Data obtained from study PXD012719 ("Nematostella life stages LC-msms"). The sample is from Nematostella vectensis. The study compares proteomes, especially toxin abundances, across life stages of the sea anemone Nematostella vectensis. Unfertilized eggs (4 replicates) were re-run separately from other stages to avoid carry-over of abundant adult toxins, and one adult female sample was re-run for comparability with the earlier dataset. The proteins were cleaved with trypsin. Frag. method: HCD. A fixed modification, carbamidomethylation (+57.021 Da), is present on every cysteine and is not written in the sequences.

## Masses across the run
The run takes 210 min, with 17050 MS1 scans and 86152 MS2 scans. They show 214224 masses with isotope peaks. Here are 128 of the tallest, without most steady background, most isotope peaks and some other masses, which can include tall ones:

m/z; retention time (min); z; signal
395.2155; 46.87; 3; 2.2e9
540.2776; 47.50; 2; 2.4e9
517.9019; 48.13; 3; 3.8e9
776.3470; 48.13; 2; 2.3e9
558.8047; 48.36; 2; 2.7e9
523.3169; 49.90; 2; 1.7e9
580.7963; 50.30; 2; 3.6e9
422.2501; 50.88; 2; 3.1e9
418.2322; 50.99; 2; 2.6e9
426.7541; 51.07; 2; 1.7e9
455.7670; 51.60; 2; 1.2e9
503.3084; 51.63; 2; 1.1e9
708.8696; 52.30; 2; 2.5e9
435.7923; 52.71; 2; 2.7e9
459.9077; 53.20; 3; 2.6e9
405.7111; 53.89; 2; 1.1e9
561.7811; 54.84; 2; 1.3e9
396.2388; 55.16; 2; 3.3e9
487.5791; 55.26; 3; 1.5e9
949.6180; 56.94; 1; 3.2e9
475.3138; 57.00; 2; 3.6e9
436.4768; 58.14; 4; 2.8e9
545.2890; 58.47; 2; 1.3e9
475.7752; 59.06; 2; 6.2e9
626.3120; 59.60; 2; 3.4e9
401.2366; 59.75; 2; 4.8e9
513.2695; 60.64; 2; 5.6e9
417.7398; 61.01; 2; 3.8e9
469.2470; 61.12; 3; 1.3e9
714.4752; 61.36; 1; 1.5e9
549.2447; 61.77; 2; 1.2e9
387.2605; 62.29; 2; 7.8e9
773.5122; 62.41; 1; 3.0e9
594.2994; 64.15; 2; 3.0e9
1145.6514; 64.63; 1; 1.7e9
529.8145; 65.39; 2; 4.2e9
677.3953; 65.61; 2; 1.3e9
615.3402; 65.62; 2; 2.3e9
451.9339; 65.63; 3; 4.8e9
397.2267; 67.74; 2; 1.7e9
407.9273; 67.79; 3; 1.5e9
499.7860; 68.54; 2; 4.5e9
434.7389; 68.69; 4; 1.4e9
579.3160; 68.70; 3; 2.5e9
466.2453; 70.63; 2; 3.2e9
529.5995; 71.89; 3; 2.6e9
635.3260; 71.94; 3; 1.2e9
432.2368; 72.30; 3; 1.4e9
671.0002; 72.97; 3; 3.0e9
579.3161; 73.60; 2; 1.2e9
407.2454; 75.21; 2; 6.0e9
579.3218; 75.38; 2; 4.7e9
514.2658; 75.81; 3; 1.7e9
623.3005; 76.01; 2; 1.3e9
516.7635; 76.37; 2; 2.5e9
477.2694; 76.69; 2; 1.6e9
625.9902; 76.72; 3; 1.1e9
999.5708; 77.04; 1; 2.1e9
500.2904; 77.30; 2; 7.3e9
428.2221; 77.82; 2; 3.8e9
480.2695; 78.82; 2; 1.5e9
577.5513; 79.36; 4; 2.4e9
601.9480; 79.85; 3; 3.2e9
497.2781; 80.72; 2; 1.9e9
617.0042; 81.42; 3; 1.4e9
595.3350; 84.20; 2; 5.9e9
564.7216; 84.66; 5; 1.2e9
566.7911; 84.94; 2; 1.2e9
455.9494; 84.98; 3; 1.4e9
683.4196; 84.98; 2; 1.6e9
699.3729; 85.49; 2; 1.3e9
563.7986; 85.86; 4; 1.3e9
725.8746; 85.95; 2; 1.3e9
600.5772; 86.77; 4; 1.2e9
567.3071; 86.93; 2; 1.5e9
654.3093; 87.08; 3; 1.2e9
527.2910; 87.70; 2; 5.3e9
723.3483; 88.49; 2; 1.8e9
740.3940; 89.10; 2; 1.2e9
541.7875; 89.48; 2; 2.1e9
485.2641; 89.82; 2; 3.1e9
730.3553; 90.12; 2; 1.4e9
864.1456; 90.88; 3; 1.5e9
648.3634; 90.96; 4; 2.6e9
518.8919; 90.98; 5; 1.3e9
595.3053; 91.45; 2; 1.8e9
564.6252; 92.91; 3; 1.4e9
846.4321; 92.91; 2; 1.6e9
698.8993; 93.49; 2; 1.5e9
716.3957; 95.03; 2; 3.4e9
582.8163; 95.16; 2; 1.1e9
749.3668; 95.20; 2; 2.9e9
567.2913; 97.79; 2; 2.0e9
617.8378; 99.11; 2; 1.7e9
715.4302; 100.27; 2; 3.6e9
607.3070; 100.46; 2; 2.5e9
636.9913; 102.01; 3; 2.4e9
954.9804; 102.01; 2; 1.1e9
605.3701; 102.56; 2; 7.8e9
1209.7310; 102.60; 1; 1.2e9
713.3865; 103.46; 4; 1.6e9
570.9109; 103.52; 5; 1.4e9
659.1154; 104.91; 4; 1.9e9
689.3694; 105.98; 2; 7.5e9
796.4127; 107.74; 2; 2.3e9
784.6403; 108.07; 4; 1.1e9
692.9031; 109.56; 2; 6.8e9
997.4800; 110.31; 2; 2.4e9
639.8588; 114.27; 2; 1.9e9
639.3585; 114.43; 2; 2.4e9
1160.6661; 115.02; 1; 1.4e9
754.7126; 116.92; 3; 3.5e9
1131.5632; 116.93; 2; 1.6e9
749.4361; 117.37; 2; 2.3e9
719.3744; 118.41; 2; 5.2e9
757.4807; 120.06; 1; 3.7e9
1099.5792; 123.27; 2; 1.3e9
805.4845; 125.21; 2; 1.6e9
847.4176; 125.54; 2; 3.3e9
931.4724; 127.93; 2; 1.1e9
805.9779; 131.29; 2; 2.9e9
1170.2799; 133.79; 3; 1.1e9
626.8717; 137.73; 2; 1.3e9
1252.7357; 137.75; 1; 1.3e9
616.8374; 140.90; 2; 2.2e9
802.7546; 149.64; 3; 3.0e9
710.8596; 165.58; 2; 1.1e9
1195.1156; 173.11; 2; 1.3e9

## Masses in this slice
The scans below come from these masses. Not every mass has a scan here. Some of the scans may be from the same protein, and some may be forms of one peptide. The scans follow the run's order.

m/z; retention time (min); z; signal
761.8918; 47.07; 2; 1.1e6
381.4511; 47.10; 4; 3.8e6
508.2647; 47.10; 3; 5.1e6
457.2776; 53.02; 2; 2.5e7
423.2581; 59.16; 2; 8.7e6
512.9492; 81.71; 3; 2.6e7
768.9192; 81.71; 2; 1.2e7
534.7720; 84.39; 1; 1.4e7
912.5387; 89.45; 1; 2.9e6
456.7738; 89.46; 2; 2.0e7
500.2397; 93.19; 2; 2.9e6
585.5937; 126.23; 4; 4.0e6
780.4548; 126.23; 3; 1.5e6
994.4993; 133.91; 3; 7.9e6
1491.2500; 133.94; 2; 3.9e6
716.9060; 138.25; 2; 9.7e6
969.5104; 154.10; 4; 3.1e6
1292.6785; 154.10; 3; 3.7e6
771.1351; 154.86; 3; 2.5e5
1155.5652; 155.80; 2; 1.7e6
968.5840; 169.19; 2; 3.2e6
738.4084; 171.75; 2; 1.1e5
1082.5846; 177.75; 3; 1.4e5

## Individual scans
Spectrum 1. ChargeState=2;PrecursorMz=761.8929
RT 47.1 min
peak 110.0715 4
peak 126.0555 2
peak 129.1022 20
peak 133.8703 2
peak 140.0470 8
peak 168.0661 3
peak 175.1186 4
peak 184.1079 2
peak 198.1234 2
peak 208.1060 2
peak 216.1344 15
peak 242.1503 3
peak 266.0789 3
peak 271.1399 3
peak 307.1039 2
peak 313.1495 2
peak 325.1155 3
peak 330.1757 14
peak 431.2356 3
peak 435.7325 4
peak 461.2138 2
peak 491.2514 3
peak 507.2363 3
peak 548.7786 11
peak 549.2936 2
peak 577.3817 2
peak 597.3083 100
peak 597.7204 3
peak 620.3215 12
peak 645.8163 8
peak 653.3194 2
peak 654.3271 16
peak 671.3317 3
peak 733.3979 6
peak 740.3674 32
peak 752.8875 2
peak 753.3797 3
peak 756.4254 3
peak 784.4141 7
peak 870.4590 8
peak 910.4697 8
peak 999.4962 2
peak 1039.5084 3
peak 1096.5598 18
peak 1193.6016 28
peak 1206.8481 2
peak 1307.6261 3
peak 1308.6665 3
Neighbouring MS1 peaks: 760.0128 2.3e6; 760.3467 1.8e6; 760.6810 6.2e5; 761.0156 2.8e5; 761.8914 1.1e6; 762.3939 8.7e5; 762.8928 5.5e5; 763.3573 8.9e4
Peak labels:
mz,ion
175.1186,y1
507.2363,y4
620.3215,y5
733.3979,y6
870.4590,y7
435.7325,y7++
999.4962,y8
1096.5598,y9
548.7786,y9++
1193.6016,y10
597.3083,y10++
654.3271,y11++
216.1344,b2
330.1757,b3
653.3194,b6
491.2514,y8-H2O++
645.8163,y11-NH3++
198.1234,b2-H2O
313.1495,b3-NH3
752.8875,precursor-H2O++
753.3797,precursor-NH3++
461.2138,int. PPEH
110.0715,immonium H
Possible identities: {"SKNPPEHLIATCR": "99%"}
Source protein: C-factor (NEMVEDRAFT_v1g175823, A7SZQ8)

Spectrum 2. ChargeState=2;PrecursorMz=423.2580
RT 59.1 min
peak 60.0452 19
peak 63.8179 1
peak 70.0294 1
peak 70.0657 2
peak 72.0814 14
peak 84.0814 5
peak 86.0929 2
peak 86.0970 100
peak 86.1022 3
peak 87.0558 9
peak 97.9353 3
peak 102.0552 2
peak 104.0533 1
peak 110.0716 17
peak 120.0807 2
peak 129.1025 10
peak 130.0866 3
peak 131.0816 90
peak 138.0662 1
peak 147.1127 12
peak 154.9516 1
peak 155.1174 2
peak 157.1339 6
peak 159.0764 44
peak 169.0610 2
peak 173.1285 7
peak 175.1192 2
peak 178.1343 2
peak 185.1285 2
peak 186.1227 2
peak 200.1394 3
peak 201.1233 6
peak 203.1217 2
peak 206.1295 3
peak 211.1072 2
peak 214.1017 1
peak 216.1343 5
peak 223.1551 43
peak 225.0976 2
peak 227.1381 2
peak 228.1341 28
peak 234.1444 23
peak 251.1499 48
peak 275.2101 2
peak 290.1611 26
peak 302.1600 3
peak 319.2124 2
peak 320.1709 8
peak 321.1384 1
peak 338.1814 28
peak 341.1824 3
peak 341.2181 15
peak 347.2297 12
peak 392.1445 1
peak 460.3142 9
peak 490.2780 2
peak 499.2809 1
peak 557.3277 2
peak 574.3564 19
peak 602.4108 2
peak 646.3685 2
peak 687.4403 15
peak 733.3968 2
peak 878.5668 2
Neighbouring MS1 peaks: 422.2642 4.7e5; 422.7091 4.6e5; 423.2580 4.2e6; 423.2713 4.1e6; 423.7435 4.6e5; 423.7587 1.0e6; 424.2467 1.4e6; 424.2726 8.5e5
Peak labels:
mz,ion
147.1127,y1
234.1444,y2
347.2297,y3
460.3142,y4
574.3564,y5
687.4403,y6
159.0764,b2
129.1025,y1-H2O
130.0866,y1-NH3
216.1343,y2-H2O
557.3277,y5-NH3
60.0452,a1
131.0816,a2
157.1339,int. AL-CO
173.1285,int. IS-CO
185.1285,int. AL
200.1394,int. LN-CO
201.1233,int. IS
228.1341,int. LN
341.2181,int. LNI
84.0814,immonium K-NH3
86.0970,immonium L/I
87.0558,immonium N
Possible identities: {"SALNIISK": "99%"}
Source protein: C-factor (NEMVEDRAFT_v1g175823, A7SZQ8)

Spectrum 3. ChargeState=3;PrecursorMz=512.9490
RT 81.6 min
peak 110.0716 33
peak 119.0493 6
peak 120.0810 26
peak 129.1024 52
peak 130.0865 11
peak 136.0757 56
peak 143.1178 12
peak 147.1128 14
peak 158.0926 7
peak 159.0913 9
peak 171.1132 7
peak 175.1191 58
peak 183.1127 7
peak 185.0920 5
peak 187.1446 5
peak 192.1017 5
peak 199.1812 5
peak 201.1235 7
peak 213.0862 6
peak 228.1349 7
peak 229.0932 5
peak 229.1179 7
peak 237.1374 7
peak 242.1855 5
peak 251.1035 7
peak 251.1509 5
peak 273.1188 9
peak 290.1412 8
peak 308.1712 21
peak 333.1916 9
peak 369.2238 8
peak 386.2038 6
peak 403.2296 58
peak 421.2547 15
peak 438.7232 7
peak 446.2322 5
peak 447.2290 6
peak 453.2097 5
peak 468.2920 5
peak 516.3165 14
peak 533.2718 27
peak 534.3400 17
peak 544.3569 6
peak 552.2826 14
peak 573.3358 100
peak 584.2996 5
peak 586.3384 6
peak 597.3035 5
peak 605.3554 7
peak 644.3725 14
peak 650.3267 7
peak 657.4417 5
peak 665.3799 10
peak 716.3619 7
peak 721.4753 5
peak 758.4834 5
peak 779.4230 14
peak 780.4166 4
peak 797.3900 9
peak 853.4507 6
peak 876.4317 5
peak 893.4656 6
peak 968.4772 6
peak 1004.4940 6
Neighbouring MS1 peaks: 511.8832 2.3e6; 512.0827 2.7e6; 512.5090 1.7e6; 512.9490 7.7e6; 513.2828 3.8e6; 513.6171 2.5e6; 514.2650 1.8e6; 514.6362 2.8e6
Peak labels:
mz,ion
175.1191,y1
403.2296,y3
516.3165,y4
573.3358,y5
644.3725,y6
171.1132,b2
308.1712,b3
421.2547,b4
534.3400,b5
665.3799,b6
333.1916,b6++
779.4230,b7
893.4656,b8
158.0926,y1-NH3
273.1188,y2-NH3
386.2038,y3-NH3
876.4317,b8-NH3
438.7232,b8-NH3++
1004.4940,b10-NH3
143.1178,a2
201.1235,int. ID-CO
229.0932,int. NN
229.1179,int. ID
251.1509,int. LH
110.0716,immonium H
Possible identities: {"GLHILMNNAGIIDR": "99%"}
Source protein: C-factor (NEMVEDRAFT_v1g175823, A7SZQ8)

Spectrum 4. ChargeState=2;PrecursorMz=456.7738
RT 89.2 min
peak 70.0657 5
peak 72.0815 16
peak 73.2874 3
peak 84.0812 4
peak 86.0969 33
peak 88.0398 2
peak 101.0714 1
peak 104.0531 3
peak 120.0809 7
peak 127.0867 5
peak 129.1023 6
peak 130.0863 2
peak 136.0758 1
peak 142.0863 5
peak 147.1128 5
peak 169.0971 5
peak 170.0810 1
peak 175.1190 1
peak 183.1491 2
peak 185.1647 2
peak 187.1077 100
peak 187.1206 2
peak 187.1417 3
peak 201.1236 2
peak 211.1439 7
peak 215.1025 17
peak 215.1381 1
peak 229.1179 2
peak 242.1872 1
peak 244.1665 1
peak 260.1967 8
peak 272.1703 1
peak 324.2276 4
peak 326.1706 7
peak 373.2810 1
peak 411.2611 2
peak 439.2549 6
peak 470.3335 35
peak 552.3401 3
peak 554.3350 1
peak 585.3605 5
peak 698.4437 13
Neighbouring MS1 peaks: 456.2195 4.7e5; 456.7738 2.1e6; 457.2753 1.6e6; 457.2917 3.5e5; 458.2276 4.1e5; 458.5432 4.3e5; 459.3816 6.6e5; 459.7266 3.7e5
Peak labels:
mz,ion
147.1128,y1
260.1967,y2
373.2810,y3
470.3335,y4
585.3605,y5
698.4437,y6
215.1025,b2
129.1023,y1-H2O
130.0863,y1-NH3
242.1872,y2-H2O
88.0398,a1
187.1077,a2
183.1491,int. PL-CO
201.1236,int. ID-CO
211.1439,int. PL
229.1179,int. ID
324.2276,int. PLL
326.1706,int. IDP
439.2549,int. IDPL
70.0657,immonium P
72.0815,immonium V
84.0812,immonium K-NH3
86.0969,immonium L/I
Possible identities: {"DVIDPLLK": "99%"}
Source protein: Thioredoxin-like fold domain-containing protein (NEMVEDRAFT_v1g237062, A7SA71)

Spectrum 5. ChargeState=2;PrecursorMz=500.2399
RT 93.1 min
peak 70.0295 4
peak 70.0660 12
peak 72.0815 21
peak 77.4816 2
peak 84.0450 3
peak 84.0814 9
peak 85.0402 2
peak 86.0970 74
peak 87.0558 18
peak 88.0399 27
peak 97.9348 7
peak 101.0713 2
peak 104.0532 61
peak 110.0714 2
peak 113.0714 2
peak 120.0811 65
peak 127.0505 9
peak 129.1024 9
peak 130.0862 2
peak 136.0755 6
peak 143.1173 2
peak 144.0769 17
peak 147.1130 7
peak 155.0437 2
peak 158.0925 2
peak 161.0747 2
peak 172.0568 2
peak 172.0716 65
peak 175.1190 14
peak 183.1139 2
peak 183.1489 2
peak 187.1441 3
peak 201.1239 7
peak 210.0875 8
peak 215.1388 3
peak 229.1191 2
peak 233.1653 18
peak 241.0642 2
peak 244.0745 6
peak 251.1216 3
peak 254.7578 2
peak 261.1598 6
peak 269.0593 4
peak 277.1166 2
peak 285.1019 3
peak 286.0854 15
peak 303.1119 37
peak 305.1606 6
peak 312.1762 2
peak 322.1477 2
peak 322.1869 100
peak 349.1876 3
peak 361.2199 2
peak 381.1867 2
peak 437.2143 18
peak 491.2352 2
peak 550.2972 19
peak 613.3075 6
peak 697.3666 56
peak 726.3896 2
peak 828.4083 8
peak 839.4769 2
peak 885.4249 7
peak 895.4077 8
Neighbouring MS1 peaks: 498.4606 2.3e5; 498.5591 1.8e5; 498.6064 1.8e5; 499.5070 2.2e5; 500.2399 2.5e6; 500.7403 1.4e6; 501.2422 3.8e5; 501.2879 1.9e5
Peak labels:
mz,ion
175.1190,y1
322.1869,y2
437.2143,y3
550.2972,y4
697.3666,y5
349.1876,y5++
828.4083,y6
885.4249,y7
172.0716,b2
303.1119,b3
158.0925,y1-NH3
305.1606,y2-NH3
155.0437,b2-NH3
285.1019,b3-H2O
286.0854,b3-NH3
87.0558,a1
144.0769,a2
491.2352,precursor-H2O++
201.1239,int. ID-CO
229.1191,int. ID
233.1653,int. FI-CO
261.1598,int. FI
86.0970,immonium L/I
88.0399,immonium D
104.0532,immonium M
120.0811,immonium F
Possible identities: {"NGMFIDFR": "99%"}
Source protein: C-factor (NEMVEDRAFT_v1g175823, A7SZQ8)

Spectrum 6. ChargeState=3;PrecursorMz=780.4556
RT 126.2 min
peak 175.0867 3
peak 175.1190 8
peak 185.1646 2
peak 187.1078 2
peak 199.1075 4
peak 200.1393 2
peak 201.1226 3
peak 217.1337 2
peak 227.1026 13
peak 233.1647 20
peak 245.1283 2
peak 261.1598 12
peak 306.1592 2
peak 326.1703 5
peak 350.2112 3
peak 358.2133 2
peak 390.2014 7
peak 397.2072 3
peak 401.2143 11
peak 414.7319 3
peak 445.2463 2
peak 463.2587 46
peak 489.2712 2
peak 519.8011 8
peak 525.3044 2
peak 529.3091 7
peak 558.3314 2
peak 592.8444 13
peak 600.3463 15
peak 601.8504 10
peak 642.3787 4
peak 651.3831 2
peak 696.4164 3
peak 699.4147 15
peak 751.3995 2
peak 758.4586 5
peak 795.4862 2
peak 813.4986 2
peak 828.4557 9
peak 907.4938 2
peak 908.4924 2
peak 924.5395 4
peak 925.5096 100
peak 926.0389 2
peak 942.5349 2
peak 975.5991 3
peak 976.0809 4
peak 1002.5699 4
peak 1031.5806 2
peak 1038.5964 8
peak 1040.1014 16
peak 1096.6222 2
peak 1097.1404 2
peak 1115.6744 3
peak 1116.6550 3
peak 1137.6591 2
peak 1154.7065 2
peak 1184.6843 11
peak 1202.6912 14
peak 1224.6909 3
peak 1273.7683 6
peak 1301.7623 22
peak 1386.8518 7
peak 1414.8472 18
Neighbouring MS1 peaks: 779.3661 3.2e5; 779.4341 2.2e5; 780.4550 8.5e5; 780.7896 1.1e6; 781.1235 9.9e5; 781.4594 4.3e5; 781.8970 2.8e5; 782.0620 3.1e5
Peak labels:
mz,ion
175.1190,y1
401.2143,y3
529.3091,y4
600.3463,y5
699.4147,y6
350.2112,y6++
828.4557,y7
414.7319,y7++
925.5096,y8
463.2587,y8++
1038.5964,y9
519.8011,y9++
1137.6591,y10
1224.6909,y11
926.0389,y16++
1040.1014,y18++
261.1598,b2
390.2014,b3
489.2712,b4
758.4586,b6
1002.5699,b8
558.3314,b9++
1202.6912,b10
601.8504,b10++
1301.7623,b11
651.3831,b11++
1414.8472,b12
907.4938,y8-H2O
1031.5806,y18-NH3++
1184.6843,b10-H2O
592.8444,b10-H2O++
642.3787,b11-H2O++
233.1647,a2
1273.7683,a11
1386.8518,a12
187.1078,int. SV
199.1075,int. PE-CO
200.1393,int. AK
201.1226,int. IS
217.1337,int. PF-CO
227.1026,int. PE
245.1283,int. PF
326.1703,int. PEV
358.2133,int. PFI
397.2072,int. PEVA
445.2463,int. PFIS
525.3044,int. PEVAK
Possible identities: {"FLEVLRPFISVLPEVAKPER": "99%"}
Source protein: Translocon Sec61/SecY plug domain-containing protein (NEMVEDRAFT_v1g190623, A7SJW4)

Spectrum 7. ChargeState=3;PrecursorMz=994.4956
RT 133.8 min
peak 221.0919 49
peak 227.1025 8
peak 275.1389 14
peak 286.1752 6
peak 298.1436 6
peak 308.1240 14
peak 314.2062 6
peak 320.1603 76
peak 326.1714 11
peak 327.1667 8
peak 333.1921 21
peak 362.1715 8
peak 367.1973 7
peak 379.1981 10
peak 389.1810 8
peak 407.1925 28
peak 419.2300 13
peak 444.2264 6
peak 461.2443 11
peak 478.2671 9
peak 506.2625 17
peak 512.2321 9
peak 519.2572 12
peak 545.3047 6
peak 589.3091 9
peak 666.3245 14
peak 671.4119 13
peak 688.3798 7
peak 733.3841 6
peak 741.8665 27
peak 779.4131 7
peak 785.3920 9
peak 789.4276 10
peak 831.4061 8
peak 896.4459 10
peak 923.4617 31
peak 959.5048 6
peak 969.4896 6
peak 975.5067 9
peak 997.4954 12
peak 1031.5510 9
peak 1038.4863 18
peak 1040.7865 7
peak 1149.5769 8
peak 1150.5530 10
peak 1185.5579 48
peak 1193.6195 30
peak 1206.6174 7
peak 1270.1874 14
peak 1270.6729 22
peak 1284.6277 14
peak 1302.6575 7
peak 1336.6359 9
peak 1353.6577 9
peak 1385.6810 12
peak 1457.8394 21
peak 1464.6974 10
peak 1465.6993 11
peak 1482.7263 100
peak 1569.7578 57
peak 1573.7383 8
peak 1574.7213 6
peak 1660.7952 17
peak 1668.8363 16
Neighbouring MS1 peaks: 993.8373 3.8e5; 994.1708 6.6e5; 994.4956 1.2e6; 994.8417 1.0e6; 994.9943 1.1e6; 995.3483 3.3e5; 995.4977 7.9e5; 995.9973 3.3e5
Peak labels:
mz,ion
333.1921,y2
461.2443,y3
589.3091,y4
688.3798,y5
789.4276,y6
975.5067,y7
1149.5769,y9
1464.6974,y12
1660.7952,y14
444.2264,y3-NH3
1302.6575,b13-H2O
1465.6993,y12 iso1
Possible identities: {"TVAGTPTFFIN(deam)GIPVEADSSWTVQQWK isolated at M+1": "80%", "TVAGTPTFFINGIPVEADSSWTVQQWK isolated at M+2": "10%"}
The 1 Da shift has two readings: isotope or deamidation.
Source protein: Thioredoxin-like fold domain-containing protein (NEMVEDRAFT_v1g237062, A7SA71)

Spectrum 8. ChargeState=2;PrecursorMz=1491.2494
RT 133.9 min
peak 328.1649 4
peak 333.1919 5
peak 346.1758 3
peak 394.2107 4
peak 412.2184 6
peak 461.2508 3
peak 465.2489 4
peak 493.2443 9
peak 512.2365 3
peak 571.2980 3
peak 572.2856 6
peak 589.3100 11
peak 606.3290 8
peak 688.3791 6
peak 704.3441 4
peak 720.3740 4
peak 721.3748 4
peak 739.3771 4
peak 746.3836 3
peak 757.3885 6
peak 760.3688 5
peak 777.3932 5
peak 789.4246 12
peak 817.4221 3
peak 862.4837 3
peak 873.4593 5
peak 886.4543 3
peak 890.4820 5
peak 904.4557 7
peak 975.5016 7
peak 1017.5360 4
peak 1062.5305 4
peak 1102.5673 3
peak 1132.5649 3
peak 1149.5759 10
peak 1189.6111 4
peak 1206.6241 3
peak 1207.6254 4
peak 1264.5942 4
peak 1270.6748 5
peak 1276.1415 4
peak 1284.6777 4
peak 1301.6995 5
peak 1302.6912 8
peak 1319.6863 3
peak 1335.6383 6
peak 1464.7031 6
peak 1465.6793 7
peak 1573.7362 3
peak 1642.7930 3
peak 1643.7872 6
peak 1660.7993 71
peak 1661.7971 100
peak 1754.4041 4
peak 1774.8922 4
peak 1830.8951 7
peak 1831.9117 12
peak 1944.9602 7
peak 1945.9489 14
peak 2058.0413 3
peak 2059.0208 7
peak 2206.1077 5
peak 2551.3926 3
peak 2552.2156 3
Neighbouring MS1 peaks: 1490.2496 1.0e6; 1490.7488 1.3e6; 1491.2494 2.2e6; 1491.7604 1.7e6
Peak labels:
mz,ion
333.1919,y2
461.2508,y3
589.3100,y4
688.3791,y5
789.4246,y6
975.5016,y7
1062.5305,y8
1264.5942,y10
1335.6383,y11
1464.7031,y12
1660.7993,y14
1944.9602,y17
2058.0413,y18
1149.5759,b11
1206.6241,b12
1319.6863,b13
1830.8951,b18
571.2980,y4-H2O
572.2856,y4-NH3
1642.7930,y14-H2O
1643.7872,y14-NH3
412.2184,b5-H2O
757.3885,b8-H2O
904.4557,b9-H2O
1017.5360,b10-H2O
1132.5649,b11-NH3
1189.6111,b12-NH3
1301.6995,b13-H2O
1302.6912,b13-NH3
328.1649,int. PTF-H2O
346.1758,int. PTF
493.2443,int. PTFF
512.2365,int. PVEAD
606.3290,int. PTFFI
720.3740,int. PTFFIN
721.3748,int. PTFFIN iso1
1207.6254,b12 iso1
1661.7971,y14 iso1
1831.9117,b18 iso1
1945.9489,y17 iso1
Possible identities: {"TVAGTPTFFINGIPVEADSSWTVQQWK isolated at M+2": "55%", "TVAGTPTFFIN(deam)GIPVEADSSWTVQQWK isolated at M+1": "40%"}
The 1 Da shift has two readings: isotope or deamidation.
Source protein: Thioredoxin-like fold domain-containing protein (NEMVEDRAFT_v1g237062, A7SA71)

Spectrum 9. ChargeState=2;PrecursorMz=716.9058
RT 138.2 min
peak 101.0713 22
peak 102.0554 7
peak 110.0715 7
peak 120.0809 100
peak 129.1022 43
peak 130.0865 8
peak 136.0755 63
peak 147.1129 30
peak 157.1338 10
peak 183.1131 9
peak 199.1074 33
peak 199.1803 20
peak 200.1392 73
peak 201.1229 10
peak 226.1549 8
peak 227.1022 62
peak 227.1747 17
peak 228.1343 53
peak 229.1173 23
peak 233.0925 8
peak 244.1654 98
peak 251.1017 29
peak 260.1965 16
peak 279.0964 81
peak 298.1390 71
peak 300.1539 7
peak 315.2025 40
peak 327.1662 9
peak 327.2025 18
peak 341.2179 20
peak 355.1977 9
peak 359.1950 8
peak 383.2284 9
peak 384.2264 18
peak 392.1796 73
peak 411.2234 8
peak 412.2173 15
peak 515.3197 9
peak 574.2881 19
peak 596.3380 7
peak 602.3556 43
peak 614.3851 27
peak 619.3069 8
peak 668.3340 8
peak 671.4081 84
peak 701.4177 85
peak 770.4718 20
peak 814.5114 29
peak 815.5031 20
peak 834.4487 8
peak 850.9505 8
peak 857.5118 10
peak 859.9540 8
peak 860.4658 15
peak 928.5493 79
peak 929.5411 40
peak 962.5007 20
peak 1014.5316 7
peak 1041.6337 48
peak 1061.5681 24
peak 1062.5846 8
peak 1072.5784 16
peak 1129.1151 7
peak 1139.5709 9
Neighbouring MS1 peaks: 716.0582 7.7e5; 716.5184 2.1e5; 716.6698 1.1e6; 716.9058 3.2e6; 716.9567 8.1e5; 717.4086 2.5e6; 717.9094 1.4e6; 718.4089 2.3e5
Peak labels:
mz,ion
147.1129,y1
244.1654,y2
315.2025,y3
515.3197,y5
602.3556,y6
701.4177,y7
814.5114,y8
928.5493,y9
1041.6337,y10
279.0964,b2
392.1796,b3
619.3069,b5
129.1022,y1-H2O
130.0865,y1-NH3
226.1549,y2-H2O
251.1017,a2
183.1131,int. SL-H2O
199.1803,int. IL-CO
200.1392,int. LN-CO
201.1229,int. SL
227.1747,int. IL
228.1343,int. LN
229.1173,int. DI
327.2025,int. NIV
341.2179,int. ILN
359.1950,int. SSLA
136.0755,immonium Y
Possible identities: {"YDILNIVSSLAPK": "99%"}
Source protein: Thioredoxin-like fold domain-containing protein (NEMVEDRAFT_v1g237062, A7SA71)

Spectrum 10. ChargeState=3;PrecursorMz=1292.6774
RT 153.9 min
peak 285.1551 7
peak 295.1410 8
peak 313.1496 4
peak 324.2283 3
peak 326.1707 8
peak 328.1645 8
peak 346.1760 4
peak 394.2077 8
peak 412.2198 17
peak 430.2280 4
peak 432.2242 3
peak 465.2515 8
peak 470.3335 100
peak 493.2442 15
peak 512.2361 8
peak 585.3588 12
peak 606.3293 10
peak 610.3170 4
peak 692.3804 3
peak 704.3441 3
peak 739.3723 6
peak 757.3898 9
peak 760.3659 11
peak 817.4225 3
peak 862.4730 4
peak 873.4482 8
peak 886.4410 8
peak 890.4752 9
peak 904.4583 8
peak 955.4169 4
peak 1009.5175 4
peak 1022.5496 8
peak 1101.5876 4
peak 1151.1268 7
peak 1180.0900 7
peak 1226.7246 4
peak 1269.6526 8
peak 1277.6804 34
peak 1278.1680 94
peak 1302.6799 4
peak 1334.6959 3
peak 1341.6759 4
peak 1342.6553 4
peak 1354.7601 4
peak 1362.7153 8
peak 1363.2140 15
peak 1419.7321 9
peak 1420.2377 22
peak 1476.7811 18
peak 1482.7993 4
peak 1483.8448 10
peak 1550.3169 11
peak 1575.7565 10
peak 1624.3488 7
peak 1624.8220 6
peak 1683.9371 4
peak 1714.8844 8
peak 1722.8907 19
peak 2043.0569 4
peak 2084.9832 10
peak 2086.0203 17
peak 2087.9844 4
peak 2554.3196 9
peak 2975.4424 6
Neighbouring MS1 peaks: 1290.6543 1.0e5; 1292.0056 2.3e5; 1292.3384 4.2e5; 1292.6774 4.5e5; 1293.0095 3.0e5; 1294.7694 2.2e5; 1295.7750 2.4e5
Peak labels:
mz,ion
470.3335,y4
585.3588,y5
1226.7246,y10
1354.7601,y11
1483.8448,y12
1683.9371,y14
1022.5496,y17++
1180.0900,y20++
1278.1680,y22++
1334.6959,y23++
1363.2140,y24++
1420.2377,y25++
1476.7811,y26++
1550.3169,y27++
1722.8907,y30++
430.2280,b5
1269.6526,y22-NH3++
412.2198,b5-H2O
610.3170,b7-H2O
757.3898,b8-H2O
904.4583,b9-H2O
1302.6799,b13-NH3
285.1551,int. ING
324.2283,int. PLL
326.1707,int. PVE
328.1645,int. PTF-H2O
346.1760,int. PTF
432.2242,int. FING
493.2442,int. PTFF
512.2361,int. PVEAD
606.3293,int. PTFFI
Possible identities: {"TVAGTPTFFINGIPVEADSSWTVQ(deam)QWKDVIDPLLK isolated at M+2": "80%", "TVAGTPTFFINGIPVEADSSWTVQQ(deam)WKDVIDPLLK isolated at M+2": "5%"}
Source protein: Thioredoxin-like fold domain-containing protein (NEMVEDRAFT_v1g237062, A7SA71)

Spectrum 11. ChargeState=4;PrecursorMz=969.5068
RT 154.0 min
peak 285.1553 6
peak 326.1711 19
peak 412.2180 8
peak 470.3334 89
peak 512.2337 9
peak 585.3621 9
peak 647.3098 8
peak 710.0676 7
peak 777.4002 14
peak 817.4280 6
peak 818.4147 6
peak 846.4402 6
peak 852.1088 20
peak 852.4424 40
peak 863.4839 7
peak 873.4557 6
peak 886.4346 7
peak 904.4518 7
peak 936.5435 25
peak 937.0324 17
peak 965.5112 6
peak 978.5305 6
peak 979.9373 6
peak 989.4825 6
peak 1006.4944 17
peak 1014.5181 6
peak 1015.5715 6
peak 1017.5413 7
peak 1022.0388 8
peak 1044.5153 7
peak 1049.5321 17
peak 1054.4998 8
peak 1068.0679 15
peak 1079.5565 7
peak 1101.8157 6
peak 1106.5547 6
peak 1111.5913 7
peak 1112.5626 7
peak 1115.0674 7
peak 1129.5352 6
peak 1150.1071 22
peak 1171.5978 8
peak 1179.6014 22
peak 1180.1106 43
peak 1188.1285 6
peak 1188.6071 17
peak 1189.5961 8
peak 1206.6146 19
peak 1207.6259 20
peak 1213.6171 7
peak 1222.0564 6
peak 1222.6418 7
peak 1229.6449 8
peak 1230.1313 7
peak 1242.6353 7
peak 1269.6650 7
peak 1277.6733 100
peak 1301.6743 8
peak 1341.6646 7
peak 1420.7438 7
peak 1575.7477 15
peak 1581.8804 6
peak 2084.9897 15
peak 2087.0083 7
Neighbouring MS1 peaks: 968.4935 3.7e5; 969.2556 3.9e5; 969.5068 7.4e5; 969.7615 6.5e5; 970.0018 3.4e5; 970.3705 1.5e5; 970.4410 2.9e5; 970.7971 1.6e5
Peak labels:
mz,ion
470.3334,y4
585.3621,y5
1581.8804,y13
978.5305,y16++
1022.0388,y17++
1079.5565,y18++
1115.0674,y19++
1179.6014,y20++
1277.6733,y22++
852.1088,y22+++
1206.6146,b12
1106.5547,y19-NH3++
412.2180,b5-H2O
904.4518,b9-H2O
1017.5413,b10-H2O
1188.6071,b12-H2O
1189.5961,b12-NH3
1301.6743,b13-H2O
285.1553,int. ING
326.1711,int. PVE
512.2337,int. PVEAD
852.4424,y22+++ iso1
1180.1106,y20++ iso1
1207.6259,b12 iso1
Possible identities: {"TVAGTPTFFINGIPVEADSSWTVQQWKDVIDPLLK isolated at M+2": "90%"}
Source protein: Thioredoxin-like fold domain-containing protein (NEMVEDRAFT_v1g237062, A7SA71)

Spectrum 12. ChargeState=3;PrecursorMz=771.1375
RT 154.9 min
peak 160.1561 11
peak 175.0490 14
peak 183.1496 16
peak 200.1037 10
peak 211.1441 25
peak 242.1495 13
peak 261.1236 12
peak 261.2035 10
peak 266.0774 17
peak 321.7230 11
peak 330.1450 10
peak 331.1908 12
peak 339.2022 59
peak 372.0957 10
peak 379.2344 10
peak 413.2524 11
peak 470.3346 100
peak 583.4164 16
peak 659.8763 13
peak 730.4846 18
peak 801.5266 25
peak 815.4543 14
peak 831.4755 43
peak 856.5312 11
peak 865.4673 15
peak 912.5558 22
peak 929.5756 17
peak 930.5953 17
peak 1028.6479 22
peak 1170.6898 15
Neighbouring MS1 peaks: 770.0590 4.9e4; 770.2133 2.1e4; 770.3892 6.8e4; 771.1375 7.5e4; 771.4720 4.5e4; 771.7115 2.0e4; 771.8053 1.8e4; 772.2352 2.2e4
Peak labels:
mz,ion
470.3346,y4
583.4164,y5
730.4846,y6
801.5266,y7
929.5756,y8
1028.6479,y9
331.1908,b6++
831.4755,b8
912.5558,y8-NH3
183.1496,int. PL-CO
200.1037,int. QA
211.1441,int. PL
242.1495,int. LQ
339.2022,int. PLQ
Possible identities: {"VFKANTVAPLQIVQAFLPLLK isolated at M+1": "90%"}
Source protein: C-factor (NEMVEDRAFT_v1g175823, A7SZQ8)

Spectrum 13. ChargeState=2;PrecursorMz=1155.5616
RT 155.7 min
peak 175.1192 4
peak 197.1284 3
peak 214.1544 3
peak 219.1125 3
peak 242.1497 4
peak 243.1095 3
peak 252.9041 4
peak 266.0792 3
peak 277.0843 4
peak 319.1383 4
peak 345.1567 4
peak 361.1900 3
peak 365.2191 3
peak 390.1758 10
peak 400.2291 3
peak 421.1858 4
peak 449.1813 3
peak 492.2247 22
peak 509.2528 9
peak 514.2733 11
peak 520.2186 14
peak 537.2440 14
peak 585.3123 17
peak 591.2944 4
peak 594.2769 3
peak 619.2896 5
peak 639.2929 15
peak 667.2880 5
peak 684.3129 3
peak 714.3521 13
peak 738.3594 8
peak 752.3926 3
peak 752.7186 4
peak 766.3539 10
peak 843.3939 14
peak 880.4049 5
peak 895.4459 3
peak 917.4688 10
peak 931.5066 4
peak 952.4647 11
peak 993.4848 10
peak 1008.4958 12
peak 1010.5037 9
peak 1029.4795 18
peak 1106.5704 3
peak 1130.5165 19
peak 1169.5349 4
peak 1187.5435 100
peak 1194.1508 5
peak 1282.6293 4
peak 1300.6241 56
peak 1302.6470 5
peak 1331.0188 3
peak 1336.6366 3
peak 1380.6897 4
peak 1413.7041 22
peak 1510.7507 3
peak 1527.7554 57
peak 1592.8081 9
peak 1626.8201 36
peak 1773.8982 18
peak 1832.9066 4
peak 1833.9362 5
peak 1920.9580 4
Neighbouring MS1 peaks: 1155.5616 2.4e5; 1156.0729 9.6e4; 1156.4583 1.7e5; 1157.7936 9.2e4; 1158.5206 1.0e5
Peak labels:
mz,ion
175.1192,y1
400.2291,y4
514.2733,y6
585.3123,y7
714.3521,y8
843.3939,y9
1029.4795,y10
1130.5165,y11
1187.5435,y12
594.2769,y12++
1300.6241,y13
1413.7041,y14
1527.7554,y15
1626.8201,y16
1773.8982,y17
1920.9580,y18
219.1125,b2
390.1758,b4
537.2440,b5
684.3129,b6
1010.5037,b9
1169.5349,y12-H2O
1282.6293,y13-H2O
952.4647,y18-NH3++
520.2186,b5-NH3
667.2880,b6-NH3
766.3539,b7-NH3
880.4049,b8-NH3
993.4848,b9-NH3
1106.5704,b10-NH3
509.2528,a5
243.1095,int. AGN
319.1383,int. GNF
345.1567,int. GTW
Possible identities: {"FAGNFFVNLLGTWEEAGGGPAR": "90%"}
Source protein: Translocon Sec61/SecY plug domain-containing protein (NEMVEDRAFT_v1g190623, A7SJW4)

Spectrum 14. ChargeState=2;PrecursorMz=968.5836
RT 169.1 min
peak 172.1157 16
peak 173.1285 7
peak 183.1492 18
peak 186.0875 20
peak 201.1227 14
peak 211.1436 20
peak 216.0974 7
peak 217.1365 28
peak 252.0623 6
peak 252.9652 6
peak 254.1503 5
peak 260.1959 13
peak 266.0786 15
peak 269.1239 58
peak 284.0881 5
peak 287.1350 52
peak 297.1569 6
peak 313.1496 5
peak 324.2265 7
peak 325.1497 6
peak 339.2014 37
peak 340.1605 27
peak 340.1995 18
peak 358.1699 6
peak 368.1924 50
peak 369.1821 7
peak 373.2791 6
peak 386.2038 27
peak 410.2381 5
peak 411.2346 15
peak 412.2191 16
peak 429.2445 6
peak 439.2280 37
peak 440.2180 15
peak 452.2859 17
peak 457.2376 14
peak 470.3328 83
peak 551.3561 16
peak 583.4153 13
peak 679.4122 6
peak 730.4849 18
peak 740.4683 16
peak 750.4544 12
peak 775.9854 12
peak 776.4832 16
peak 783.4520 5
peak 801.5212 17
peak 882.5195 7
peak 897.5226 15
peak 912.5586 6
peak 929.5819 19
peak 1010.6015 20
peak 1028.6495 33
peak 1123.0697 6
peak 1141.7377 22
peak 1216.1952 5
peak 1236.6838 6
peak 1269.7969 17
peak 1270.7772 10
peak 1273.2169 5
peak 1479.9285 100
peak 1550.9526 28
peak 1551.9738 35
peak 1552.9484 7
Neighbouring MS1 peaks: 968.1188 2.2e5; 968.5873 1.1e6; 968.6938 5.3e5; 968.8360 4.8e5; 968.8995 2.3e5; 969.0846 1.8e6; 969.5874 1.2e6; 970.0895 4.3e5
Peak labels:
mz,ion
260.1959,y2
373.2791,y3
470.3328,y4
583.4153,y5
730.4849,y6
801.5212,y7
929.5819,y8
1028.6495,y9
1141.7377,y10
1269.7969,y11
1479.9285,y13
740.4683,y13++
1550.9526,y14
775.9854,y14++
186.0875,b2
287.1350,b3
386.2038,b4
457.2376,b5
912.5586,y8-NH3
269.1239,b3-H2O
368.1924,b4-H2O
439.2280,b5-H2O
440.2180,b5-NH3
429.2445,a5
173.1285,int. TV-CO
183.1492,int. PL-CO
201.1227,int. TV
211.1436,int. PL
216.0974,int. NT
324.2265,int. LPL
339.2014,int. PLQ
410.2381,int. APLQ
452.2859,int. PLQI
551.3561,int. PLQIV
679.4122,int. PLQIVQ
776.4832,y14++ iso1
Possible identities: {"ANTVAPLQIVQAFLPLLK": "99%"}
Source protein: C-factor (NEMVEDRAFT_v1g175823, A7SZQ8)

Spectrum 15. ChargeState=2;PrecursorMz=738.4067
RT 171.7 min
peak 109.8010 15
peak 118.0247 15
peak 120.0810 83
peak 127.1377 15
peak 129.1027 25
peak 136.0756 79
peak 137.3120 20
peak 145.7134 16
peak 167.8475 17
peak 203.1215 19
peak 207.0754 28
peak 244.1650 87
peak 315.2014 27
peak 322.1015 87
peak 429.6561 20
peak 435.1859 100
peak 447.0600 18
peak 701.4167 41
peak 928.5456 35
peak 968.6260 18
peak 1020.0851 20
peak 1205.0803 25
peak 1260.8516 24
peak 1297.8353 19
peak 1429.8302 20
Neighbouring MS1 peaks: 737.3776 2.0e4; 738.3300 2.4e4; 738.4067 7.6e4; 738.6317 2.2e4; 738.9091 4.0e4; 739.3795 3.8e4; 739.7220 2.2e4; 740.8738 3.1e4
Compared with scan 9, this peptide measures about 43.00 Da heavier. Shared peaks include that scan's y2, y3, y7 and y9. Moved by the same mass: scan 9's b2 to 322.1015, b3 to 435.1859.
Peak labels:
mz,ion
244.1650,y2
315.2014,y3
701.4167,y7
928.5456,y9
207.0754,b1
322.1015,b2
435.1859,b3
129.1027,y1-H2O
136.0756,immonium Y
Possible identities: {"(carb)-YDILNIVSSLAPK": "85%"}
Source protein: Thioredoxin-like fold domain-containing protein (NEMVEDRAFT_v1g237062, A7SA71)

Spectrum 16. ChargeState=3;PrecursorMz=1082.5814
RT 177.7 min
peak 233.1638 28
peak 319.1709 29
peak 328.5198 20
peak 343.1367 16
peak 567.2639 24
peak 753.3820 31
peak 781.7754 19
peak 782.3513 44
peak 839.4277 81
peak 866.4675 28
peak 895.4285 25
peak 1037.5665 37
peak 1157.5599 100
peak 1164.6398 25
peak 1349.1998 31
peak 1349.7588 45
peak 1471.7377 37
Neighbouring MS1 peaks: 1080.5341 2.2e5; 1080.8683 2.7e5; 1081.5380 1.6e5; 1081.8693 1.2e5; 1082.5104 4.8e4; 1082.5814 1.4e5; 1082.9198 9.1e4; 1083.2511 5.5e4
Peak labels:
mz,ion
567.2639,y5
782.3513,y7
895.4285,y8
1157.5599,y10
1471.7377,y13
839.4277,b7
233.1638,a2
Possible identities: {"LFYTSNIPIILQSALVSNIYVISQMMSAK isolated at M+1": "55%"}
Source protein: Translocon Sec61/SecY plug domain-containing protein (NEMVEDRAFT_v1g190623, A7SJW4), if the peptide is right

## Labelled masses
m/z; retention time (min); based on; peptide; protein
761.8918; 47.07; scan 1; SKNPPEHLIATCR; C-factor (A7SZQ8)
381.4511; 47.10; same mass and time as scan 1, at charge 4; SKNPPEHLIATCR; C-factor (A7SZQ8)
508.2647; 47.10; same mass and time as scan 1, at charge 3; SKNPPEHLIATCR; C-factor (A7SZQ8)
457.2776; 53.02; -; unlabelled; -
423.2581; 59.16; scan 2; SALNIISK; C-factor (A7SZQ8)
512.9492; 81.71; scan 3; GLHILMNNAGIIDR; C-factor (A7SZQ8)
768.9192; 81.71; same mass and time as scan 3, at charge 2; GLHILMNNAGIIDR; C-factor (A7SZQ8)
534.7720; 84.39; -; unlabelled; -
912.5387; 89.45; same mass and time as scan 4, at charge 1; DVIDPLLK; Thioredoxin-like fold domain-containing protein (A7SA71)
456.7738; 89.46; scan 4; DVIDPLLK; Thioredoxin-like fold domain-containing protein (A7SA71)
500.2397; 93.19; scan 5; NGMFIDFR; C-factor (A7SZQ8)
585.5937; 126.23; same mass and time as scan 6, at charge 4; FLEVLRPFISVLPEVAKPER; Translocon Sec61/SecY plug domain-containing protein (A7SJW4)
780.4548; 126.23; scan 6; FLEVLRPFISVLPEVAKPER; Translocon Sec61/SecY plug domain-containing protein (A7SJW4)
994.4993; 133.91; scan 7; TVAGTPTFFIN(deam)GIPVEADSSWTVQQWK isolated at M+1 (uncertain); Thioredoxin-like fold domain-containing protein (A7SA71)
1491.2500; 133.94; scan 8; TVAGTPTFFINGIPVEADSSWTVQQWK isolated at M+2 (uncertain); Thioredoxin-like fold domain-containing protein (A7SA71)
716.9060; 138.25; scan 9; YDILNIVSSLAPK; Thioredoxin-like fold domain-containing protein (A7SA71)
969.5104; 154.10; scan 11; TVAGTPTFFINGIPVEADSSWTVQQWKDVIDPLLK isolated at M+2; Thioredoxin-like fold domain-containing protein (A7SA71)
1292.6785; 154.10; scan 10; TVAGTPTFFINGIPVEADSSWTVQ(deam)QWKDVIDPLLK isolated at M+2 (uncertain); Thioredoxin-like fold domain-containing protein (A7SA71)
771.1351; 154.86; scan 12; VFKANTVAPLQIVQAFLPLLK isolated at M+1; C-factor (A7SZQ8)
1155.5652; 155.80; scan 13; FAGNFFVNLLGTWEEAGGGPAR; Translocon Sec61/SecY plug domain-containing protein (A7SJW4)
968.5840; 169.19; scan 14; ANTVAPLQIVQAFLPLLK; C-factor (A7SZQ8)
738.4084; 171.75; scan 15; (carb)-YDILNIVSSLAPK; Thioredoxin-like fold domain-containing protein (A7SA71)
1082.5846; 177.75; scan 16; LFYTSNIPIILQSALVSNIYVISQMMSAK isolated at M+1 (uncertain); Translocon Sec61/SecY plug domain-containing protein (A7SJW4), if the peptide is right

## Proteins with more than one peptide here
- Scans 1, 2, 3, 5, 12 and 14: 6 peptides of C-factor (NEMVEDRAFT_v1g175823, A7SZQ8). These scans cover residues 28-40, 88-101, 115-135, 181-188 and 241-248 of its 254 residues.
- Scans 4, 7, 8, 9, 10, 11 and 15: 4 peptides of Thioredoxin-like fold domain-containing protein (NEMVEDRAFT_v1g237062, A7SA71). These scans cover residues 136-148 and 180-214 of its 214 residues.
- Scans 6 and 13: 2 peptides of Translocon Sec61/SecY plug domain-containing protein (NEMVEDRAFT_v1g190623, A7SJW4). These scans cover residues 5-24 and 312-333 of its 475 residues. Scan 16 may belong here too.